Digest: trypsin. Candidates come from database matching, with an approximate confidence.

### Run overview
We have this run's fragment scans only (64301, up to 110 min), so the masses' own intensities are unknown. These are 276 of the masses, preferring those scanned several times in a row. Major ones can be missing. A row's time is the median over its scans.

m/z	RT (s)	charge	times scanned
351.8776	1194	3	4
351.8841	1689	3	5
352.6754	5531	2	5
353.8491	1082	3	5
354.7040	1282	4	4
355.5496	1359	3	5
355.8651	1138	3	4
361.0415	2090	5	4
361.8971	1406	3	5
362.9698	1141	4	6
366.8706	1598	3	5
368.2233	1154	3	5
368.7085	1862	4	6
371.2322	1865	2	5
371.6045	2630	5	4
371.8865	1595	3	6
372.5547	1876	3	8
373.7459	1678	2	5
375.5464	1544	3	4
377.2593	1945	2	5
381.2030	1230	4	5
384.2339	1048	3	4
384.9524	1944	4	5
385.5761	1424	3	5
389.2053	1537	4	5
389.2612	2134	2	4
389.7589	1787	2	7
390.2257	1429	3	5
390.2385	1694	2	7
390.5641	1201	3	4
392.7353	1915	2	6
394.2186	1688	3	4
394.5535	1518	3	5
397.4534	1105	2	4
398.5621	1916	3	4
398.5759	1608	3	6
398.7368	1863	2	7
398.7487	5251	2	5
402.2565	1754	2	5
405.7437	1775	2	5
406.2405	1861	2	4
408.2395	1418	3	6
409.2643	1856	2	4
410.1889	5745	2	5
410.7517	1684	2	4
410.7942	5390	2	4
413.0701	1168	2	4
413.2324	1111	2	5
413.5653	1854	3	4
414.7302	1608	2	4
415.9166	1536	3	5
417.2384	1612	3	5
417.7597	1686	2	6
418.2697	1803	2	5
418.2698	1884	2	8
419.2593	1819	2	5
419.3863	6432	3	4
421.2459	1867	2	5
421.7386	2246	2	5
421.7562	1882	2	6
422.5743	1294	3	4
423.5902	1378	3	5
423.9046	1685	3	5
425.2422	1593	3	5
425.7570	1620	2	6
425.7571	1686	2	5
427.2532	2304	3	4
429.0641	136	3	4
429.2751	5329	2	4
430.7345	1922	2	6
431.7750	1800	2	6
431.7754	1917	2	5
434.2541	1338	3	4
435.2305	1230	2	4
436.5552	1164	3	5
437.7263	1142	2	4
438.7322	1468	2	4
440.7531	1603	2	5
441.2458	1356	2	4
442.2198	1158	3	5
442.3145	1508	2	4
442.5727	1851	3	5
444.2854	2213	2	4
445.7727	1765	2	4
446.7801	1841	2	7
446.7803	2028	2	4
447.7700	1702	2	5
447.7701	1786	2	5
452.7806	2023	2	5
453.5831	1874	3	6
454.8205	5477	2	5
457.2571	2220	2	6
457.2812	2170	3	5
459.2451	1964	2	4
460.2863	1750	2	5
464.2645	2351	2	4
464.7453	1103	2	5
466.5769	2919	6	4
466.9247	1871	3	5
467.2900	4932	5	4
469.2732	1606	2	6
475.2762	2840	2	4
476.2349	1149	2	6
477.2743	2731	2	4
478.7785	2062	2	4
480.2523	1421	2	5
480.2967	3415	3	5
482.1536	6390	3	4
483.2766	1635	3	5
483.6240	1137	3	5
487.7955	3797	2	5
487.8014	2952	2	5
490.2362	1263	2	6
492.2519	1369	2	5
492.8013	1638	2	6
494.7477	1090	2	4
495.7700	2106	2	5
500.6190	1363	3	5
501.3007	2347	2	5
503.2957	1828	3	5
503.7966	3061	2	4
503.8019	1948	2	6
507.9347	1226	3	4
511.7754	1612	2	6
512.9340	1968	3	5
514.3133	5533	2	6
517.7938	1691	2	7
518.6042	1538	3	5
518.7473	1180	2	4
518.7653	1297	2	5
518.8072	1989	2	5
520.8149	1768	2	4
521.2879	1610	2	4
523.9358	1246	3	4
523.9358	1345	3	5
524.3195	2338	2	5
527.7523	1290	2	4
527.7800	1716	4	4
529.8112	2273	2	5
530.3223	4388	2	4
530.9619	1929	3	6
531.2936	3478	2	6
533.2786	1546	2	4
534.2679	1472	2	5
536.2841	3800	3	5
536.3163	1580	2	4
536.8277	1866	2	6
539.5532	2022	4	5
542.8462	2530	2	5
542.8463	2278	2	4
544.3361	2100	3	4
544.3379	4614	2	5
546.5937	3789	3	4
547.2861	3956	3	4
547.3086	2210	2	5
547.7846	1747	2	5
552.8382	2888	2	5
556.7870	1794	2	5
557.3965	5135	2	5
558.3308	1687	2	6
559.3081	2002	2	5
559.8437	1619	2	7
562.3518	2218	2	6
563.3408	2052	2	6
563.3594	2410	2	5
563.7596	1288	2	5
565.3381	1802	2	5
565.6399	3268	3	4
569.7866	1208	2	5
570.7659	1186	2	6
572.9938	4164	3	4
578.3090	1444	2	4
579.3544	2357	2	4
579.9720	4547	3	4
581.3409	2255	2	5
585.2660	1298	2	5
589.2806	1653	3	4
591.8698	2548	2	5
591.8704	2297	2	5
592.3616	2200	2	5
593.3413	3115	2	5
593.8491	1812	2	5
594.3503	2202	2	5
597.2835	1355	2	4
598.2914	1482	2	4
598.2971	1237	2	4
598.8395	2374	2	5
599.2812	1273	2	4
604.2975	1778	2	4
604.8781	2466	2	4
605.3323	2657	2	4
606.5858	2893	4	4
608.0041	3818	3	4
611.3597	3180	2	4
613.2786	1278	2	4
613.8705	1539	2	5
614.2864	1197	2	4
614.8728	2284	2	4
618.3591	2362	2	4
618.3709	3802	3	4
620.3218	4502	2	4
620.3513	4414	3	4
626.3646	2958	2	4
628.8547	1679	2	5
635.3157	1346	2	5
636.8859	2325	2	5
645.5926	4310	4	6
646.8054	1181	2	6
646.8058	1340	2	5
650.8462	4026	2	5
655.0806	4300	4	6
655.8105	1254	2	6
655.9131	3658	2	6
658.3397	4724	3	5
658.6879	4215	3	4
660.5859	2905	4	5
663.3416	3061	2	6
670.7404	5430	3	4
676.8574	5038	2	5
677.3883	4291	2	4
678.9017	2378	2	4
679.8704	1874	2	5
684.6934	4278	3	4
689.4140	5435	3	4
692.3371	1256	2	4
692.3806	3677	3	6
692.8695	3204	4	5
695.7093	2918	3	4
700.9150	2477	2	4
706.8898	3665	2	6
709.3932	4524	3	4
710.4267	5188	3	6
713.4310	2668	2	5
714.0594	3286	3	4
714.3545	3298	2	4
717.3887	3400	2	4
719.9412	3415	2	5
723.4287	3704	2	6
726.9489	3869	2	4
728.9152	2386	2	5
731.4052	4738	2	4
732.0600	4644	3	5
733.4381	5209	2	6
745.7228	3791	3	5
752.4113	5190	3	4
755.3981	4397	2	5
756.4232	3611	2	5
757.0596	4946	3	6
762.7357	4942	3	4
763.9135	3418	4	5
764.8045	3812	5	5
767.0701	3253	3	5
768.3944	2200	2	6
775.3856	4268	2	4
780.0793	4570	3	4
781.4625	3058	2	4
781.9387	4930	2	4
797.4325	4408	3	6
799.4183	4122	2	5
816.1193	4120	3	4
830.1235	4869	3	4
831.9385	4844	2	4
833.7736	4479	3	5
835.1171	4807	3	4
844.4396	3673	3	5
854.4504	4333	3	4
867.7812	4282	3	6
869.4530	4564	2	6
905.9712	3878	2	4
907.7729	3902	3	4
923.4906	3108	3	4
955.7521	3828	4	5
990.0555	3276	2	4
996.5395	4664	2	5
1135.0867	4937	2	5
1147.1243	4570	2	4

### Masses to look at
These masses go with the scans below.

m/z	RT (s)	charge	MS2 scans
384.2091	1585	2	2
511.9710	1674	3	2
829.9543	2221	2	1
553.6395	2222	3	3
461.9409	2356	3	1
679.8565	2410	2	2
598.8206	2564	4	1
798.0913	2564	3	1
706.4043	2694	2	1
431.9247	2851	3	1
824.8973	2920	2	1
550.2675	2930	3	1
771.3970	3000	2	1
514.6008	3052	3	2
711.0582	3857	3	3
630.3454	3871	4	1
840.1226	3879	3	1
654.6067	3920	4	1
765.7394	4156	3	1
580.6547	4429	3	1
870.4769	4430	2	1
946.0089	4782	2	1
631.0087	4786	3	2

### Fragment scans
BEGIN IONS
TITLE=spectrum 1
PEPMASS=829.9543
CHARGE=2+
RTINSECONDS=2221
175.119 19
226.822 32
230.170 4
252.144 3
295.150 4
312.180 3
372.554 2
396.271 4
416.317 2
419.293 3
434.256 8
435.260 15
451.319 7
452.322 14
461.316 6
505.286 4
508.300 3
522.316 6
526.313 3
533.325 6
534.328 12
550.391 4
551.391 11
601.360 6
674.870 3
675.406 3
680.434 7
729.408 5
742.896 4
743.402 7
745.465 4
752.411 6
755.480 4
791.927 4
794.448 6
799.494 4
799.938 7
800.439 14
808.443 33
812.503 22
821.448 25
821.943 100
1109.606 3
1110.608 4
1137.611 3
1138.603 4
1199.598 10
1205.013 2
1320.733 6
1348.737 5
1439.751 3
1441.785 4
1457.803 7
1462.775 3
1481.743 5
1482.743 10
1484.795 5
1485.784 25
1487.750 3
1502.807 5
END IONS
Proposed sequence: [TMTpro]-RGFEGGQTPLHR - 99%
Annotation:
mz,ion
175.119,y1
312.180,y2
522.316,y4
808.443,y7
461.316,b1
794.448,b4
1484.795,b11
742.896,b11++
295.150,y2-NH3
505.286,y4-NH3
821.448,precursor-NH3++

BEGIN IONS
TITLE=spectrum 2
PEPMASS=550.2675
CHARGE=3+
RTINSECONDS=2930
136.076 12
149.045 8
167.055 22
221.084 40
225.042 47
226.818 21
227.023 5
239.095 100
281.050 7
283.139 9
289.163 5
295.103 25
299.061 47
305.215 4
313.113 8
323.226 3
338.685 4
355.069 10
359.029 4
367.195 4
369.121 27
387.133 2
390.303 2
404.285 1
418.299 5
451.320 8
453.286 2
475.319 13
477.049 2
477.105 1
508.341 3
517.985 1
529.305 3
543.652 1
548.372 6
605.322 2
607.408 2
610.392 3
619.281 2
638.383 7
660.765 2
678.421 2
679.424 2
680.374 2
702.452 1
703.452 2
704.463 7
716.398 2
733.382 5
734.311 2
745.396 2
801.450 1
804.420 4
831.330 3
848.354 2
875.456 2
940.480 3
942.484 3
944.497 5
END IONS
Proposed sequence: [TMTpro]-LGYYNDTNDNR - 90%
Annotation:
mz,ion
289.163,y2
619.281,y5
734.311,y6
848.354,y7
418.299,b1
475.319,b2
638.383,b3
801.450,b4
831.330,y7-NH3
390.303,a1
610.392,a3
136.076,imm(Y)
305.215,whole tag

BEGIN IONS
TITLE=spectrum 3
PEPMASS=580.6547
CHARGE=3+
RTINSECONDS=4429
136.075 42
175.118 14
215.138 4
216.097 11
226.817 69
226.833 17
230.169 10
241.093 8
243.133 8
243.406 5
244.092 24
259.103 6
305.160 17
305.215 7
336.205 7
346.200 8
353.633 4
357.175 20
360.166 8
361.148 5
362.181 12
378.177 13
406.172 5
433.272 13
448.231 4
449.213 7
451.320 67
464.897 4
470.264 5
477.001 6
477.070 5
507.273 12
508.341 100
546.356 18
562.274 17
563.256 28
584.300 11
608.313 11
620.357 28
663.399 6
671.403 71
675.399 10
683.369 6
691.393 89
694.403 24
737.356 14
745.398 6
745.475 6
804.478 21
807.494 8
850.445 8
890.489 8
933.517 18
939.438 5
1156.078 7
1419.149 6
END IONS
Proposed sequence: NEILNVSDAIYGK[TMTpro] - 99%
Annotation:
mz,ion
451.320,y1
508.341,y2
671.403,y3
336.205,y3++
244.092,b2
357.175,b3
470.264,b4
584.300,b5
683.369,b6
939.438,b9-NH3
216.097,a2
136.075,imm(Y)
305.215,whole tag

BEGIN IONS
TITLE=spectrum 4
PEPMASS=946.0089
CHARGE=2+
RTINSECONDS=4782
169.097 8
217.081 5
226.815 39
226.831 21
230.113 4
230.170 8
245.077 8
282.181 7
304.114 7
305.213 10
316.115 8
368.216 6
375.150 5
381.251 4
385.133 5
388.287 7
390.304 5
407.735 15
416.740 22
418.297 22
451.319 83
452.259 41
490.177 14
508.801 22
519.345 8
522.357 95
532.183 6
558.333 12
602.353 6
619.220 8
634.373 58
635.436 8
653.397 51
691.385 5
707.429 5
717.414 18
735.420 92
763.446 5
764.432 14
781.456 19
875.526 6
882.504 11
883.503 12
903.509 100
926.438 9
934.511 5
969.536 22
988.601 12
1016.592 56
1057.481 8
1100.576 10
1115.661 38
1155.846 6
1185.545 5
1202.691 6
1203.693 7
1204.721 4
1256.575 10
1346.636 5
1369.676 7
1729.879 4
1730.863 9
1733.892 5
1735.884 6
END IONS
Proposed sequence: [TMTpro]-DFTEEMQALAK[TMTpro] - 99%
Annotation:
mz,ion
451.319,y1
522.357,y2
635.436,y3
926.438,b5
1057.481,b6
1185.545,b7
1256.575,b8
1369.676,b9
305.213,whole tag
Probably mixed in: [TMTpro]-LTDTPAIVSTDADEMSTQMAK[TMTpro]/3 at m/z 945.15, with b2 519.345, b3 634.373, y3 653.397, b4 735.420, y4 781.456, y5 882.504, b6 903.509, y6 969.536, b7 1016.592, y7 1100.576, b8 1115.661, b9 1202.691

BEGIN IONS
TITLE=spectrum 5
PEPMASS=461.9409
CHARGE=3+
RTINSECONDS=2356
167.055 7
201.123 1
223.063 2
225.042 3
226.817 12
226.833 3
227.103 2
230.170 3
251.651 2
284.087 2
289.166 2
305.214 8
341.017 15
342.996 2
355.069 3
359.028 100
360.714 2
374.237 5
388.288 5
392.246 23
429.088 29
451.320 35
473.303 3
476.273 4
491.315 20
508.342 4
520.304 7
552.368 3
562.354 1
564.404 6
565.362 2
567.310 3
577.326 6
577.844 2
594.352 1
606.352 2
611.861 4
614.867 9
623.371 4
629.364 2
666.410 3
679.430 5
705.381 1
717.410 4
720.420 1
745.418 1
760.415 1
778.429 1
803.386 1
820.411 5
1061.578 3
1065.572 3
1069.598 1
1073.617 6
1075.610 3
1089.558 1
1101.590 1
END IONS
Proposed sequence: [TMTpro]-SQGQDLK[TMTpro] - 99%
Annotation:
mz,ion
451.320,y1
564.404,y2
679.430,y3
392.246,b1
520.304,b2
577.326,b3
705.381,b4
820.411,b5
803.386,b5-NH3
305.214,whole tag

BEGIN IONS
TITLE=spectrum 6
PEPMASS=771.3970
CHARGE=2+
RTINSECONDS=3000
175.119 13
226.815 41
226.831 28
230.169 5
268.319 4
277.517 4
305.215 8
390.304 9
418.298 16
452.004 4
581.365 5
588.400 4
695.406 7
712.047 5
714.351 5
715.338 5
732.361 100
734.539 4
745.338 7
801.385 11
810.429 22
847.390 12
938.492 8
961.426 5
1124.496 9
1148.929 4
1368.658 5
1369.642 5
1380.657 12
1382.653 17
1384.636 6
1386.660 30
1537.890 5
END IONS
Proposed sequence: [TMTpro]-LYNDAGISNDR - 99%
Annotation:
mz,ion
175.119,y1
732.361,y7
847.390,y8
961.426,y9
1124.496,y10
418.298,b1
581.365,b2
695.406,b3
810.429,b4
938.492,b6
714.351,y7-H2O
715.338,y7-NH3
390.304,a1
305.215,whole tag

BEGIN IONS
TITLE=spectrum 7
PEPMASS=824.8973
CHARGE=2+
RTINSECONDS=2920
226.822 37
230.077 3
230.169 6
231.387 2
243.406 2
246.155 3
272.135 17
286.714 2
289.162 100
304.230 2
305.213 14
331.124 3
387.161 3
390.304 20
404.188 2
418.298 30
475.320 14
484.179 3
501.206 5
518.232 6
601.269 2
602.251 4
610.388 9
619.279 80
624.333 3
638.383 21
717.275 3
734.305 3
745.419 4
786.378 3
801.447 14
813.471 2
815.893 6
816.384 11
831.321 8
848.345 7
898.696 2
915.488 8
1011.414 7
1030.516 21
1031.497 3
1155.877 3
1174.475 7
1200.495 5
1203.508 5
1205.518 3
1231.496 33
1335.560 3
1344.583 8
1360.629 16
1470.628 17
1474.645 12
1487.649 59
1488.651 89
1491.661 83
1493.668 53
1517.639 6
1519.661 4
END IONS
The same neutral mass as scan 2, at another charge and at about the same time. Recurring here: scan 2's b1, b2, b3, b4, y2, y5, y6 and y7.
Proposed sequence: [TMTpro]-LGYYNDTNDNR - 99%
Annotation:
mz,ion
289.162,y2
404.188,y3
518.232,y4
619.279,y5
734.305,y6
848.345,y7
1011.414,y8
1174.475,y9
1231.496,y10
418.298,b1
475.320,b2
638.383,b3
801.447,b4
915.488,b5
1030.516,b6
1360.629,b9
272.135,y2-NH3
387.161,y3-NH3
501.206,y4-NH3
601.269,y5-H2O
602.251,y5-NH3
717.275,y6-NH3
831.321,y7-NH3
390.304,a1
610.388,a3
815.893,precursor-H2O++
816.384,precursor-NH3++
230.077,int. ND
331.124,int. NDT
305.213,whole tag

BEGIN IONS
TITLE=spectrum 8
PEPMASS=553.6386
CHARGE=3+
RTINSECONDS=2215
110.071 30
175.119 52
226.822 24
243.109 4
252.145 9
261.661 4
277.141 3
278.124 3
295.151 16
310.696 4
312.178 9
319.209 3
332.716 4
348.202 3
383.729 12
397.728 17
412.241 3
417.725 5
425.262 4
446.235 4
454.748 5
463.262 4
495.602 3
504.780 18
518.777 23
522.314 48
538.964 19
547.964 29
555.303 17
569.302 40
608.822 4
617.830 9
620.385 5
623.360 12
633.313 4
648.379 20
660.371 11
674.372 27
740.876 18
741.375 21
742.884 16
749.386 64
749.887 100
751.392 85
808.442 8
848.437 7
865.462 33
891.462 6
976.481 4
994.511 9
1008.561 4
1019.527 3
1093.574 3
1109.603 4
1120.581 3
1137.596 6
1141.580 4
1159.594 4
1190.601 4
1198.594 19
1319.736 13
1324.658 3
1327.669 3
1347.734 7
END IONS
The same neutral mass as scan 1, in a different charge state and at about the same time. The peaks in common include scan 1's y1, y2, y4 and y7.
Proposed sequence: [TMTpro]-RGFEGGQTPLHR - 99%
Annotation:
mz,ion
175.119,y1
312.178,y2
425.262,y3
522.314,y4
261.661,y4++
623.360,y5
808.442,y7
865.462,y8
994.511,y9
1141.580,y10
1198.594,y11
397.728,b4++
454.748,b6++
518.777,b7++
1137.596,b8
569.302,b8++
617.830,b9++
1347.734,b10
674.372,b10++
295.151,y2-NH3
848.437,y8-NH3
648.379,b3-NH3
417.725,b5-NH3++
891.462,b6-NH3
446.235,b6-NH3++
1019.527,b7-NH3
608.822,b9-H2O++
1109.603,a8
1319.736,a10
547.964,precursor-NH3+++
243.109,int. GGQ
348.202,int. PLH
110.071,imm(H)

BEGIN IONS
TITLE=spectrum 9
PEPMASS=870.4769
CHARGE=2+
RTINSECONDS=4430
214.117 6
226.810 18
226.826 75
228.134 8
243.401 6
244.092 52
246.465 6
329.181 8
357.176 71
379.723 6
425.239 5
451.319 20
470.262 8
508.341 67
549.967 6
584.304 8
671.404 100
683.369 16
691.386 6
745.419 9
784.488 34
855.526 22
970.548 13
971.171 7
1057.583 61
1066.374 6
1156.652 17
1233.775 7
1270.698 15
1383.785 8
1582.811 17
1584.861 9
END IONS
Same neutral mass as scan 3, in a different charge state and at about the same time. The peaks in common include scan 3's b2, b3, b4, b5, b6, y1, y2 and y3.
Proposed sequence: NEILNVSDAIYGK[TMTpro] - 99%
Annotation:
mz,ion
451.319,y1
508.341,y2
671.404,y3
784.488,y4
855.526,y5
970.548,y6
1057.583,y7
1156.652,y8
1270.698,y9
1383.785,y10
244.092,b2
357.176,b3
470.262,b4
584.304,b5
683.369,b6
329.181,a3
214.117,int. NV
228.134,int. LN

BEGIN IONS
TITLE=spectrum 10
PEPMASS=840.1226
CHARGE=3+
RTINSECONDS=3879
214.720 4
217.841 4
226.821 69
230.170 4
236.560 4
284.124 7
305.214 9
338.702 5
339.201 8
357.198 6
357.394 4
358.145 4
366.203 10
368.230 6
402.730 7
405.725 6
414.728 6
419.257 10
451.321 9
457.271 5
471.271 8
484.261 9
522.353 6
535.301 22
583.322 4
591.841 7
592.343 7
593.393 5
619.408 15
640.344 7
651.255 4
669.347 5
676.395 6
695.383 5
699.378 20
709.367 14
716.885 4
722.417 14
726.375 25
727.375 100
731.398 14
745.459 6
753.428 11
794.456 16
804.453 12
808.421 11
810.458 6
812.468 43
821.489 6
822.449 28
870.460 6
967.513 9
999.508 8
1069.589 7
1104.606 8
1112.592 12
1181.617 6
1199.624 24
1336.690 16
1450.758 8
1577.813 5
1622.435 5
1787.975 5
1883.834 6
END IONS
Proposed sequence: [TMTpro]-THTSPIQIHSLENEELPLR - 99%
Annotation:
mz,ion
870.460,y7
999.508,y8
1112.592,y9
1199.624,y10
1336.690,y11
1577.813,y13
1787.975,y15
731.398,b4
366.203,b4++
414.728,b5++
471.271,b6++
1069.589,b7
535.301,b7++
591.841,b8++
368.230,y3-NH3
1181.617,y10-H2O
357.198,b4-H2O++
405.725,b5-H2O++
339.201,int. PIQ
305.214,whole tag
592.343,b8++ 13C

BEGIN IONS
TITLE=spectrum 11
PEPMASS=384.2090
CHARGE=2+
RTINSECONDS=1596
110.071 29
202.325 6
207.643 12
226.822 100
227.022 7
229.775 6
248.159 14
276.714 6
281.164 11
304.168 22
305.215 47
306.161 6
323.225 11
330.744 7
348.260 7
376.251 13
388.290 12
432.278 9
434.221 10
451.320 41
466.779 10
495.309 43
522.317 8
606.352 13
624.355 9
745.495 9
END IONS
Proposed sequence: unidentified

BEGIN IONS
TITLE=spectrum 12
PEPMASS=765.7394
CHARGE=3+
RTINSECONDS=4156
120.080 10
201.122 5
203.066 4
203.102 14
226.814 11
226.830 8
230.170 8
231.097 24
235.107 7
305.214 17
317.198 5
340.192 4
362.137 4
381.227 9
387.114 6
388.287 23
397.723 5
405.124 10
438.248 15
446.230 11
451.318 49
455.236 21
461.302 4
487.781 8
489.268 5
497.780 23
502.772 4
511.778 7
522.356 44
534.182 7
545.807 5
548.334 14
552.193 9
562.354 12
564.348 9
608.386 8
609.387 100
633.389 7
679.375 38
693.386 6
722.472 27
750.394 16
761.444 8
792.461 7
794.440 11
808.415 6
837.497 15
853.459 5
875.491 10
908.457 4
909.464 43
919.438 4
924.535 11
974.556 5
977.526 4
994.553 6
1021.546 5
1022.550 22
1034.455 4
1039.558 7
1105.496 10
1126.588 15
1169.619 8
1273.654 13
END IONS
Proposed sequence: TEMK[TMTpro]DIFSDSDISAK[TMTpro] - 99%
Annotation:
mz,ion
451.318,y1
522.356,y2
609.387,y3
722.472,y4
837.497,y5
924.535,y6
1039.558,y7
1126.588,y8
1273.654,y9
231.097,b2
362.137,b3
794.440,b4
397.723,b4++
909.464,b5
455.236,b5++
1022.550,b6
511.778,b6++
1169.619,b7
1021.546,y7-H2O
446.230,b5-H2O++
502.772,b6-H2O++
203.102,a2
994.553,a6
201.122,int. IS
203.066,int. SD
235.107,int. FS
405.124,int. SDSD
548.334,int. K[TMTpro]D
564.348,int. MK[TMTpro]
679.375,int. MK[TMTpro]D
693.386,int. EMK[TMTpro]
792.461,int. MK[TMTpro]DI
808.415,int. EMK[TMTpro]D
120.080,imm(F)
305.214,whole tag

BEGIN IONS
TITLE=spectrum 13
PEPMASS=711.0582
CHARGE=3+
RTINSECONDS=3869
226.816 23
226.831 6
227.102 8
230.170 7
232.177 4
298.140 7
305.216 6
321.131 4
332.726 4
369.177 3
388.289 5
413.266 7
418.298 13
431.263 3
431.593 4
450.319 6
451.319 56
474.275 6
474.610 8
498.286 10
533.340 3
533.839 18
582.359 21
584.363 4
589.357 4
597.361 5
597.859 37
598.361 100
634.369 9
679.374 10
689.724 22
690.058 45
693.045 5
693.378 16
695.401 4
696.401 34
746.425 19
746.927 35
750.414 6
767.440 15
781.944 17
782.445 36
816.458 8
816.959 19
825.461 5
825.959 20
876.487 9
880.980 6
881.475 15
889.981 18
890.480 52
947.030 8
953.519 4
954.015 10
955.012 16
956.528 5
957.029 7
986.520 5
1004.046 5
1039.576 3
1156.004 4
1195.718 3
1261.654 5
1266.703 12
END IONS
Proposed sequence: none found

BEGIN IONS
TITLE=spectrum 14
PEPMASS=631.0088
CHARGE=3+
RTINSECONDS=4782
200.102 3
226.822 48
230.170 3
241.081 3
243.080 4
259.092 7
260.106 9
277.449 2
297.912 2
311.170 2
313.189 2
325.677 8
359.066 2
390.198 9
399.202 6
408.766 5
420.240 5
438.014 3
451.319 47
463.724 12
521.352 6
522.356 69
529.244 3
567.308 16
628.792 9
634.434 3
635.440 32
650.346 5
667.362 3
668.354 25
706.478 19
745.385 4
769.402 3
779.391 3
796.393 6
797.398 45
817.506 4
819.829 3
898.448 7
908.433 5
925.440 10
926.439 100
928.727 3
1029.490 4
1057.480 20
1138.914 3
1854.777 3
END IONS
Same neutral mass as scan 4, at another charge and at about the same time. Shared peaks include scan 4's b5, b6, y1, y2 and y3.
Proposed sequence: [TMTpro]-DFTEEMQALAK[TMTpro] - 99%
Annotation:
mz,ion
451.319,y1
522.356,y2
635.440,y3
706.478,y4
420.240,b1
567.308,b2
668.354,b3
797.398,b4
926.439,b5
1057.480,b6
817.506,y5-NH3
650.346,b3-H2O
779.391,b4-H2O
908.433,b5-H2O
769.402,a4
898.448,a5
1029.490,a6
200.102,int. QA
241.081,int. EE-H2O
259.092,int. EE
260.106,int. MQ
313.189,int. QAL

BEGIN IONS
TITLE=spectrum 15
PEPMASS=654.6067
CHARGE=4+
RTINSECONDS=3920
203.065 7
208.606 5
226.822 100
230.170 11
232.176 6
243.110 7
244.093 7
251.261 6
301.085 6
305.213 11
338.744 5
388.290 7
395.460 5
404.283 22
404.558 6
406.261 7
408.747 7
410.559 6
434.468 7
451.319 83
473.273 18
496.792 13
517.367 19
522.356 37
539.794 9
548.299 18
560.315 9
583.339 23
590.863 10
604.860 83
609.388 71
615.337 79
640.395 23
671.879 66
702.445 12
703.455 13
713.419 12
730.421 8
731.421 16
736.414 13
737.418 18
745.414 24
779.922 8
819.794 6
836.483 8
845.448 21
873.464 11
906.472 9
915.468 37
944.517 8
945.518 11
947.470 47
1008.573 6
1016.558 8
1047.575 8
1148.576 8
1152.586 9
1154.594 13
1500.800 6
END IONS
Compared with scan 12, the neutral mass is about 320.20 Da heavier. The peaks in common include that scan's y1, y2 and y3. Moved by the same mass, divided by the ion's charge: scan 12's b5++ to 615.337, b6++ to 671.879.
Proposed sequence: [TMTpro]-TEM[Oxidation]K[TMTpro]DIFSDSDISAK[TMTpro] - 99%
Annotation:
mz,ion
451.319,y1
522.356,y2
609.388,y3
406.261,b1
615.337,b5++
671.879,b6++
745.414,b7++
947.470,b11++
736.414,b7-H2O++
779.922,b8-H2O++
305.213,whole tag

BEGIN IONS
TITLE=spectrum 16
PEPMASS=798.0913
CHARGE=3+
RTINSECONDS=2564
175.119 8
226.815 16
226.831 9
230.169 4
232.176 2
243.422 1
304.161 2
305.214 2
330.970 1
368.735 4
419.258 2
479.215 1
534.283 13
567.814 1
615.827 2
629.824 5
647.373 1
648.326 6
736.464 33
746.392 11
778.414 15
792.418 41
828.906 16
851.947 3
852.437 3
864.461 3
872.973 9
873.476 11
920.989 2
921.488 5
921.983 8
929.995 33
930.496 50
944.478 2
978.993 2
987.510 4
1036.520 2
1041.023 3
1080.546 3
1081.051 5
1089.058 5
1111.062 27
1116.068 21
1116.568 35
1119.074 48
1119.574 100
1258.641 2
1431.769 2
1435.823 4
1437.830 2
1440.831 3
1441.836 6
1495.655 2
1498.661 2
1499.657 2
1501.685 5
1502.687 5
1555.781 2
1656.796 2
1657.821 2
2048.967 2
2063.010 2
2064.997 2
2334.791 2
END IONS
Proposed sequence: [TMTpro]-NDNPQAASRPWDK[TMTpro]ER - 99%
Annotation:
mz,ion
175.119,y1
304.161,y2
736.464,y3
368.735,y3++
567.814,y6++
872.973,y12++
929.995,y13++
987.510,y14++
419.258,b1
534.283,b2
648.326,b3
944.478,b6
1258.641,b9
629.824,b9++
1656.796,b12
828.906,b12++
1431.769,y9-NH3
864.461,y12-NH3++
920.989,y13-H2O++
921.488,y13-NH3++
978.993,y14-NH3++
792.418,precursor-NH3+++
305.214,whole tag
873.476,y12++ 13C
921.983,y13-NH3++ 13C
930.496,y13++ 13C

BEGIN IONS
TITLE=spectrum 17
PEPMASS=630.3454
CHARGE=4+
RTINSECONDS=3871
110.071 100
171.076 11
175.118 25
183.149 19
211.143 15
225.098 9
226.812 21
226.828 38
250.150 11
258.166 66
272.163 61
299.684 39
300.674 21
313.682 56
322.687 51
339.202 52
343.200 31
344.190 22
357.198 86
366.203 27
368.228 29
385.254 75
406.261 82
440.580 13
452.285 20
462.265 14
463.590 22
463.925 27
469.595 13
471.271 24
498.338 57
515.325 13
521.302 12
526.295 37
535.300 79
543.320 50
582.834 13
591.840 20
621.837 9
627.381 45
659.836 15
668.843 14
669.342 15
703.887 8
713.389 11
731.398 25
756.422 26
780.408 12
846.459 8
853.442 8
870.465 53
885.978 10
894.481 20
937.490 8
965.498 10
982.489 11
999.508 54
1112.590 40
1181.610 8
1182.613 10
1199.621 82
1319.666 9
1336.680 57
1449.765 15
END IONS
Same neutral mass as scan 10, at another charge and at about the same time. Recurring here: that scan's b6++, b7++, b8++, y7, y8, y9, y10 and y11.
Proposed sequence: [TMTpro]-THTSPIQIHSLENEELPLR - 99%
Annotation:
mz,ion
175.118,y1
385.254,y3
498.338,y4
627.381,y5
756.422,y6
870.465,y7
999.508,y8
1112.590,y9
1199.621,y10
1336.680,y11
668.843,y11++
1449.765,y12
894.481,y15++
406.261,b1
543.320,b2
272.163,b2++
322.687,b3++
731.398,b4
366.203,b4++
471.271,b6++
535.300,b7++
591.840,b8++
440.580,b9+++
703.887,b10++
469.595,b10+++
368.228,y3-NH3
853.442,y7-NH3
982.489,y8-NH3
1181.610,y10-H2O
1319.666,y11-NH3
659.836,y11-H2O++
780.408,y13-H2O++
313.682,b3-H2O++
713.389,b4-H2O
357.198,b4-H2O++
462.265,b6-H2O++
526.295,b7-H2O++
582.834,b8-H2O++
937.490,b14-H2O++
515.325,a2
183.149,int. PI-CO
211.143,int. PI
225.098,int. HS
339.202,int. PIQ
452.285,int. PIQI
110.071,imm(H)
669.342,y11++ 13C
1182.613,y10-H2O 13C

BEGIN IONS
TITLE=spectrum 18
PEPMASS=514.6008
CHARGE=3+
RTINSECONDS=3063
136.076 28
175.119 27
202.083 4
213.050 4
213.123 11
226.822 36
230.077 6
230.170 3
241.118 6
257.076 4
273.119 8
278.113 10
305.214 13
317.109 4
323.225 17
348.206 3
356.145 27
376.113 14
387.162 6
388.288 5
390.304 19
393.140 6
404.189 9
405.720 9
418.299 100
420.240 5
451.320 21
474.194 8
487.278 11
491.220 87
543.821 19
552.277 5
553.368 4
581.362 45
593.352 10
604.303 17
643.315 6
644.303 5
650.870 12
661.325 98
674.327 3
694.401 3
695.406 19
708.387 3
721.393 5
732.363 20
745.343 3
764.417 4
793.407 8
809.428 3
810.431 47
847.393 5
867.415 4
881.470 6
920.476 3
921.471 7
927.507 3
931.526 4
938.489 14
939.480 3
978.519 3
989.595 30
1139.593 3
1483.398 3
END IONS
The same neutral mass as scan 6, at another charge. Shared peaks include scan 6's b1, b2, b3, b4, b6, y1, y7 and y8.
Proposed sequence: [TMTpro]-LYNDAGISNDR - 99%
Annotation:
mz,ion
175.119,y1
404.189,y3
491.220,y4
604.303,y5
661.325,y6
732.363,y7
847.393,y8
418.299,b1
581.362,b2
695.406,b3
810.431,b4
881.470,b5
938.489,b6
273.119,y2-NH3
387.162,y3-NH3
474.194,y4-NH3
643.315,y6-H2O
644.303,y6-NH3
793.407,b4-NH3
920.476,b6-H2O
921.471,b6-NH3
390.304,a1
553.368,a2
202.083,int. SN
230.077,int. ND
278.113,int. YN
317.109,int. SND
393.140,int. YND
136.076,imm(Y)
305.214,whole tag

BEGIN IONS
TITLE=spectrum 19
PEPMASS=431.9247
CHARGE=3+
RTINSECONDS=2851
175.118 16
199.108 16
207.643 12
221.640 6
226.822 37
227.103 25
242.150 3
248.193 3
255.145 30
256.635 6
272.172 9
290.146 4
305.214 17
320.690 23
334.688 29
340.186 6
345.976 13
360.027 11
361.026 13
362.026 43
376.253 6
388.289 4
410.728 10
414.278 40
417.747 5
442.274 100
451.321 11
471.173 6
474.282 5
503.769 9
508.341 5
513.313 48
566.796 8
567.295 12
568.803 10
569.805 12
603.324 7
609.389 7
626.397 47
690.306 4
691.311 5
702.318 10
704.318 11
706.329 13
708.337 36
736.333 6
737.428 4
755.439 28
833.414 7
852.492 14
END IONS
Proposed sequence: [TMTpro]-HPEIAGIPR - 99%
Annotation:
mz,ion
175.118,y1
272.172,y2
513.313,y5
626.397,y6
755.439,y7
442.274,b1
221.640,b1++
334.688,b3++
852.492,b5
255.145,y2-NH3
737.428,y7-H2O
417.747,b5-H2O++
414.278,a1
199.108,int. PE-CO
227.103,int. PE
242.150,int. IAG
340.186,int. PEI
305.214,whole tag

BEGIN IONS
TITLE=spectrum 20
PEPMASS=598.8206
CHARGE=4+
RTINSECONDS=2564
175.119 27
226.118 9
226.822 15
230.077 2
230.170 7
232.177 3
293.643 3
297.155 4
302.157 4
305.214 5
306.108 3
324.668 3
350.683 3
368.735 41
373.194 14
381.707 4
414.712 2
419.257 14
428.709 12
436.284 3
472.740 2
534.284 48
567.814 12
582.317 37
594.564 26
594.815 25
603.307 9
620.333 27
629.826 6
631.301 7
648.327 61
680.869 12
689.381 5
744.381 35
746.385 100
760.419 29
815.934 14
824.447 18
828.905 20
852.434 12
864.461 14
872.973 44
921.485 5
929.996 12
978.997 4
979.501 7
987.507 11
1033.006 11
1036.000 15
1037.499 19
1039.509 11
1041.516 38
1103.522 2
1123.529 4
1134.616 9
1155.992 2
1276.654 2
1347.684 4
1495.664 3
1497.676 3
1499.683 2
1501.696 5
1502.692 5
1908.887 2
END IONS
Same neutral mass as scan 16, at another charge and at about the same time. Recurring here: scan 16's b9++, b12++, y1, y3++, y6++, y12++, y13++ and y14++.
Proposed sequence: [TMTpro]-NDNPQAASRPWDK[TMTpro]ER - 99%
Annotation:
mz,ion
175.119,y1
368.735,y3++
1134.616,y6
567.814,y6++
689.381,y8++
760.419,y10++
824.447,y11++
872.973,y12++
582.317,y12+++
929.996,y13++
620.333,y13+++
987.507,y14++
419.257,b1
534.284,b2
648.327,b3
629.826,b9++
828.905,b12++
680.869,y8-NH3++
815.934,y11-NH3++
864.461,y12-NH3++
921.485,y13-NH3++
978.997,y14-NH3++
631.301,b3-NH3
594.564,precursor-NH3++++
226.118,int. PQ
230.077,int. DN
297.155,int. PQA
305.214,whole tag
594.815,precursor-NH3++++ 13C
979.501,y14-NH3++ 13C

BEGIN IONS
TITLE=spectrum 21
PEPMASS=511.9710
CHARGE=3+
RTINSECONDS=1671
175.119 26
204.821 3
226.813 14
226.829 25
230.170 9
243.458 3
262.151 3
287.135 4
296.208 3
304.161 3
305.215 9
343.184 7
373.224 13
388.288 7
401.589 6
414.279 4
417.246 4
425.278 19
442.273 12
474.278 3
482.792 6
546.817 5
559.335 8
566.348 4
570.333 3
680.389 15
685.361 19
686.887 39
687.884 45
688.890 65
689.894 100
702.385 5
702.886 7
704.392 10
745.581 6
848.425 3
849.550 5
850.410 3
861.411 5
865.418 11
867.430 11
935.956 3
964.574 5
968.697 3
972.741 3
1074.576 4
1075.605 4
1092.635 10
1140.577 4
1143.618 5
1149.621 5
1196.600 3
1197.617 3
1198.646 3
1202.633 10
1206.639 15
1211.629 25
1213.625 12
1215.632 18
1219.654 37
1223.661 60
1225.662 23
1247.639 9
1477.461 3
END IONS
Proposed sequence: [TMTpro]-HQDK[TMTpro]IER - 99%
Annotation:
mz,ion
175.119,y1
304.161,y2
417.246,y3
849.550,y4
425.278,y4++
964.574,y5
482.792,y5++
1092.635,y6
546.817,y6++
442.273,b1
570.333,b2
685.361,b3
343.184,b3++
559.335,b4++
287.135,y2-NH3
474.278,y5-NH3++
1075.605,y6-NH3
414.279,a1
305.215,whole tag

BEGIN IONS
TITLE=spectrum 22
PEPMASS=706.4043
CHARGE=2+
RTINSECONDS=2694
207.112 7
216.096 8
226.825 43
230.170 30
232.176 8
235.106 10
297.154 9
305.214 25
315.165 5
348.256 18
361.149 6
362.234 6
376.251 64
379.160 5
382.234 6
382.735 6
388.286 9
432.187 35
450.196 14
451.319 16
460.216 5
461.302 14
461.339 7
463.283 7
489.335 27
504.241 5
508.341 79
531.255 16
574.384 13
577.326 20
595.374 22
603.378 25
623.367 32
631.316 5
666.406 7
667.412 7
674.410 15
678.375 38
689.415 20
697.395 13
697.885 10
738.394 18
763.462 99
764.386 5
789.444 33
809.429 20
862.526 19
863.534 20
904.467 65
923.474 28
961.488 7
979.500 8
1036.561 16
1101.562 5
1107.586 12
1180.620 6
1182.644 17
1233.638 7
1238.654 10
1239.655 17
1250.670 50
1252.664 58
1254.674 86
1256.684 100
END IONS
Proposed sequence: [TMTpro]-ALNADDGK[TMTpro] - 99%
Annotation:
mz,ion
451.319,y1
508.341,y2
623.367,y3
738.394,y4
809.429,y5
923.474,y6
1036.561,y7
376.251,b1
489.335,b2
603.378,b3
674.410,b4
789.444,b5
904.467,b6
961.488,b7
348.256,a1
461.339,a2
697.395,precursor-H2O++
697.885,precursor-NH3++
305.214,whole tag

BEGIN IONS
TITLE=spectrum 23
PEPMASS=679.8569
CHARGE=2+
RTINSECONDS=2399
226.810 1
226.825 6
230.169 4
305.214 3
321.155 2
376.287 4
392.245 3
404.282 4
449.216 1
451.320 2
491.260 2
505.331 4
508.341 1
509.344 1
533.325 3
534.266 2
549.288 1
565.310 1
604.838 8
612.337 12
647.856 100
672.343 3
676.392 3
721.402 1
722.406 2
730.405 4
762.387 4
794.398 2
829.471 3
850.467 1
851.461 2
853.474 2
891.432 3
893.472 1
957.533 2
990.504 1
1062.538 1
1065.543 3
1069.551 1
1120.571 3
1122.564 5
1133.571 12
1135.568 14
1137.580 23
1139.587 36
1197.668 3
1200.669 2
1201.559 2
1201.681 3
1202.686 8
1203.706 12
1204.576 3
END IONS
Proposed sequence: [TMTpro]-VEM[Oxidation]NVQYR - 90%
Annotation:
mz,ion
565.310,y4
404.282,b1
533.325,b2
794.398,b4
893.472,b5
321.155,y2-NH3
449.216,y3-NH3
762.387,y6-CH4SO
891.432,y7-CH4SO
730.405,b4-CH4SO
829.471,b5-CH4SO
957.533,b6-CH4SO
376.287,a1
505.331,a2
647.856,precursor-CH4SO++
305.214,whole tag

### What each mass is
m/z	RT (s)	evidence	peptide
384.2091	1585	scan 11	unassigned
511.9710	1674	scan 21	[TMTpro]-HQDK[TMTpro]IER
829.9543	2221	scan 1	[TMTpro]-RGFEGGQTPLHR
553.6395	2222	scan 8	[TMTpro]-RGFEGGQTPLHR
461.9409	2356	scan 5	[TMTpro]-SQGQDLK[TMTpro]
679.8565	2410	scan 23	[TMTpro]-VEM[Oxidation]NVQYR
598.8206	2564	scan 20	[TMTpro]-NDNPQAASRPWDK[TMTpro]ER
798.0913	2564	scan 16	[TMTpro]-NDNPQAASRPWDK[TMTpro]ER
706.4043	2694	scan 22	[TMTpro]-ALNADDGK[TMTpro]
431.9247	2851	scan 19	[TMTpro]-HPEIAGIPR
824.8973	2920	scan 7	[TMTpro]-LGYYNDTNDNR
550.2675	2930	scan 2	[TMTpro]-LGYYNDTNDNR
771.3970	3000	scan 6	[TMTpro]-LYNDAGISNDR
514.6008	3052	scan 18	[TMTpro]-LYNDAGISNDR
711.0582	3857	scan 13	unassigned
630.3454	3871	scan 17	[TMTpro]-THTSPIQIHSLENEELPLR
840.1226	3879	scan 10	[TMTpro]-THTSPIQIHSLENEELPLR
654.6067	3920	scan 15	[TMTpro]-TEM[Oxidation]K[TMTpro]DIFSDSDISAK[TMTpro]
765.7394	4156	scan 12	TEMK[TMTpro]DIFSDSDISAK[TMTpro]
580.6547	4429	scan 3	NEILNVSDAIYGK[TMTpro]
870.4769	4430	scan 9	NEILNVSDAIYGK[TMTpro]
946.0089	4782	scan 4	[TMTpro]-DFTEEMQALAK[TMTpro]
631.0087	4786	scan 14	[TMTpro]-DFTEEMQALAK[TMTpro]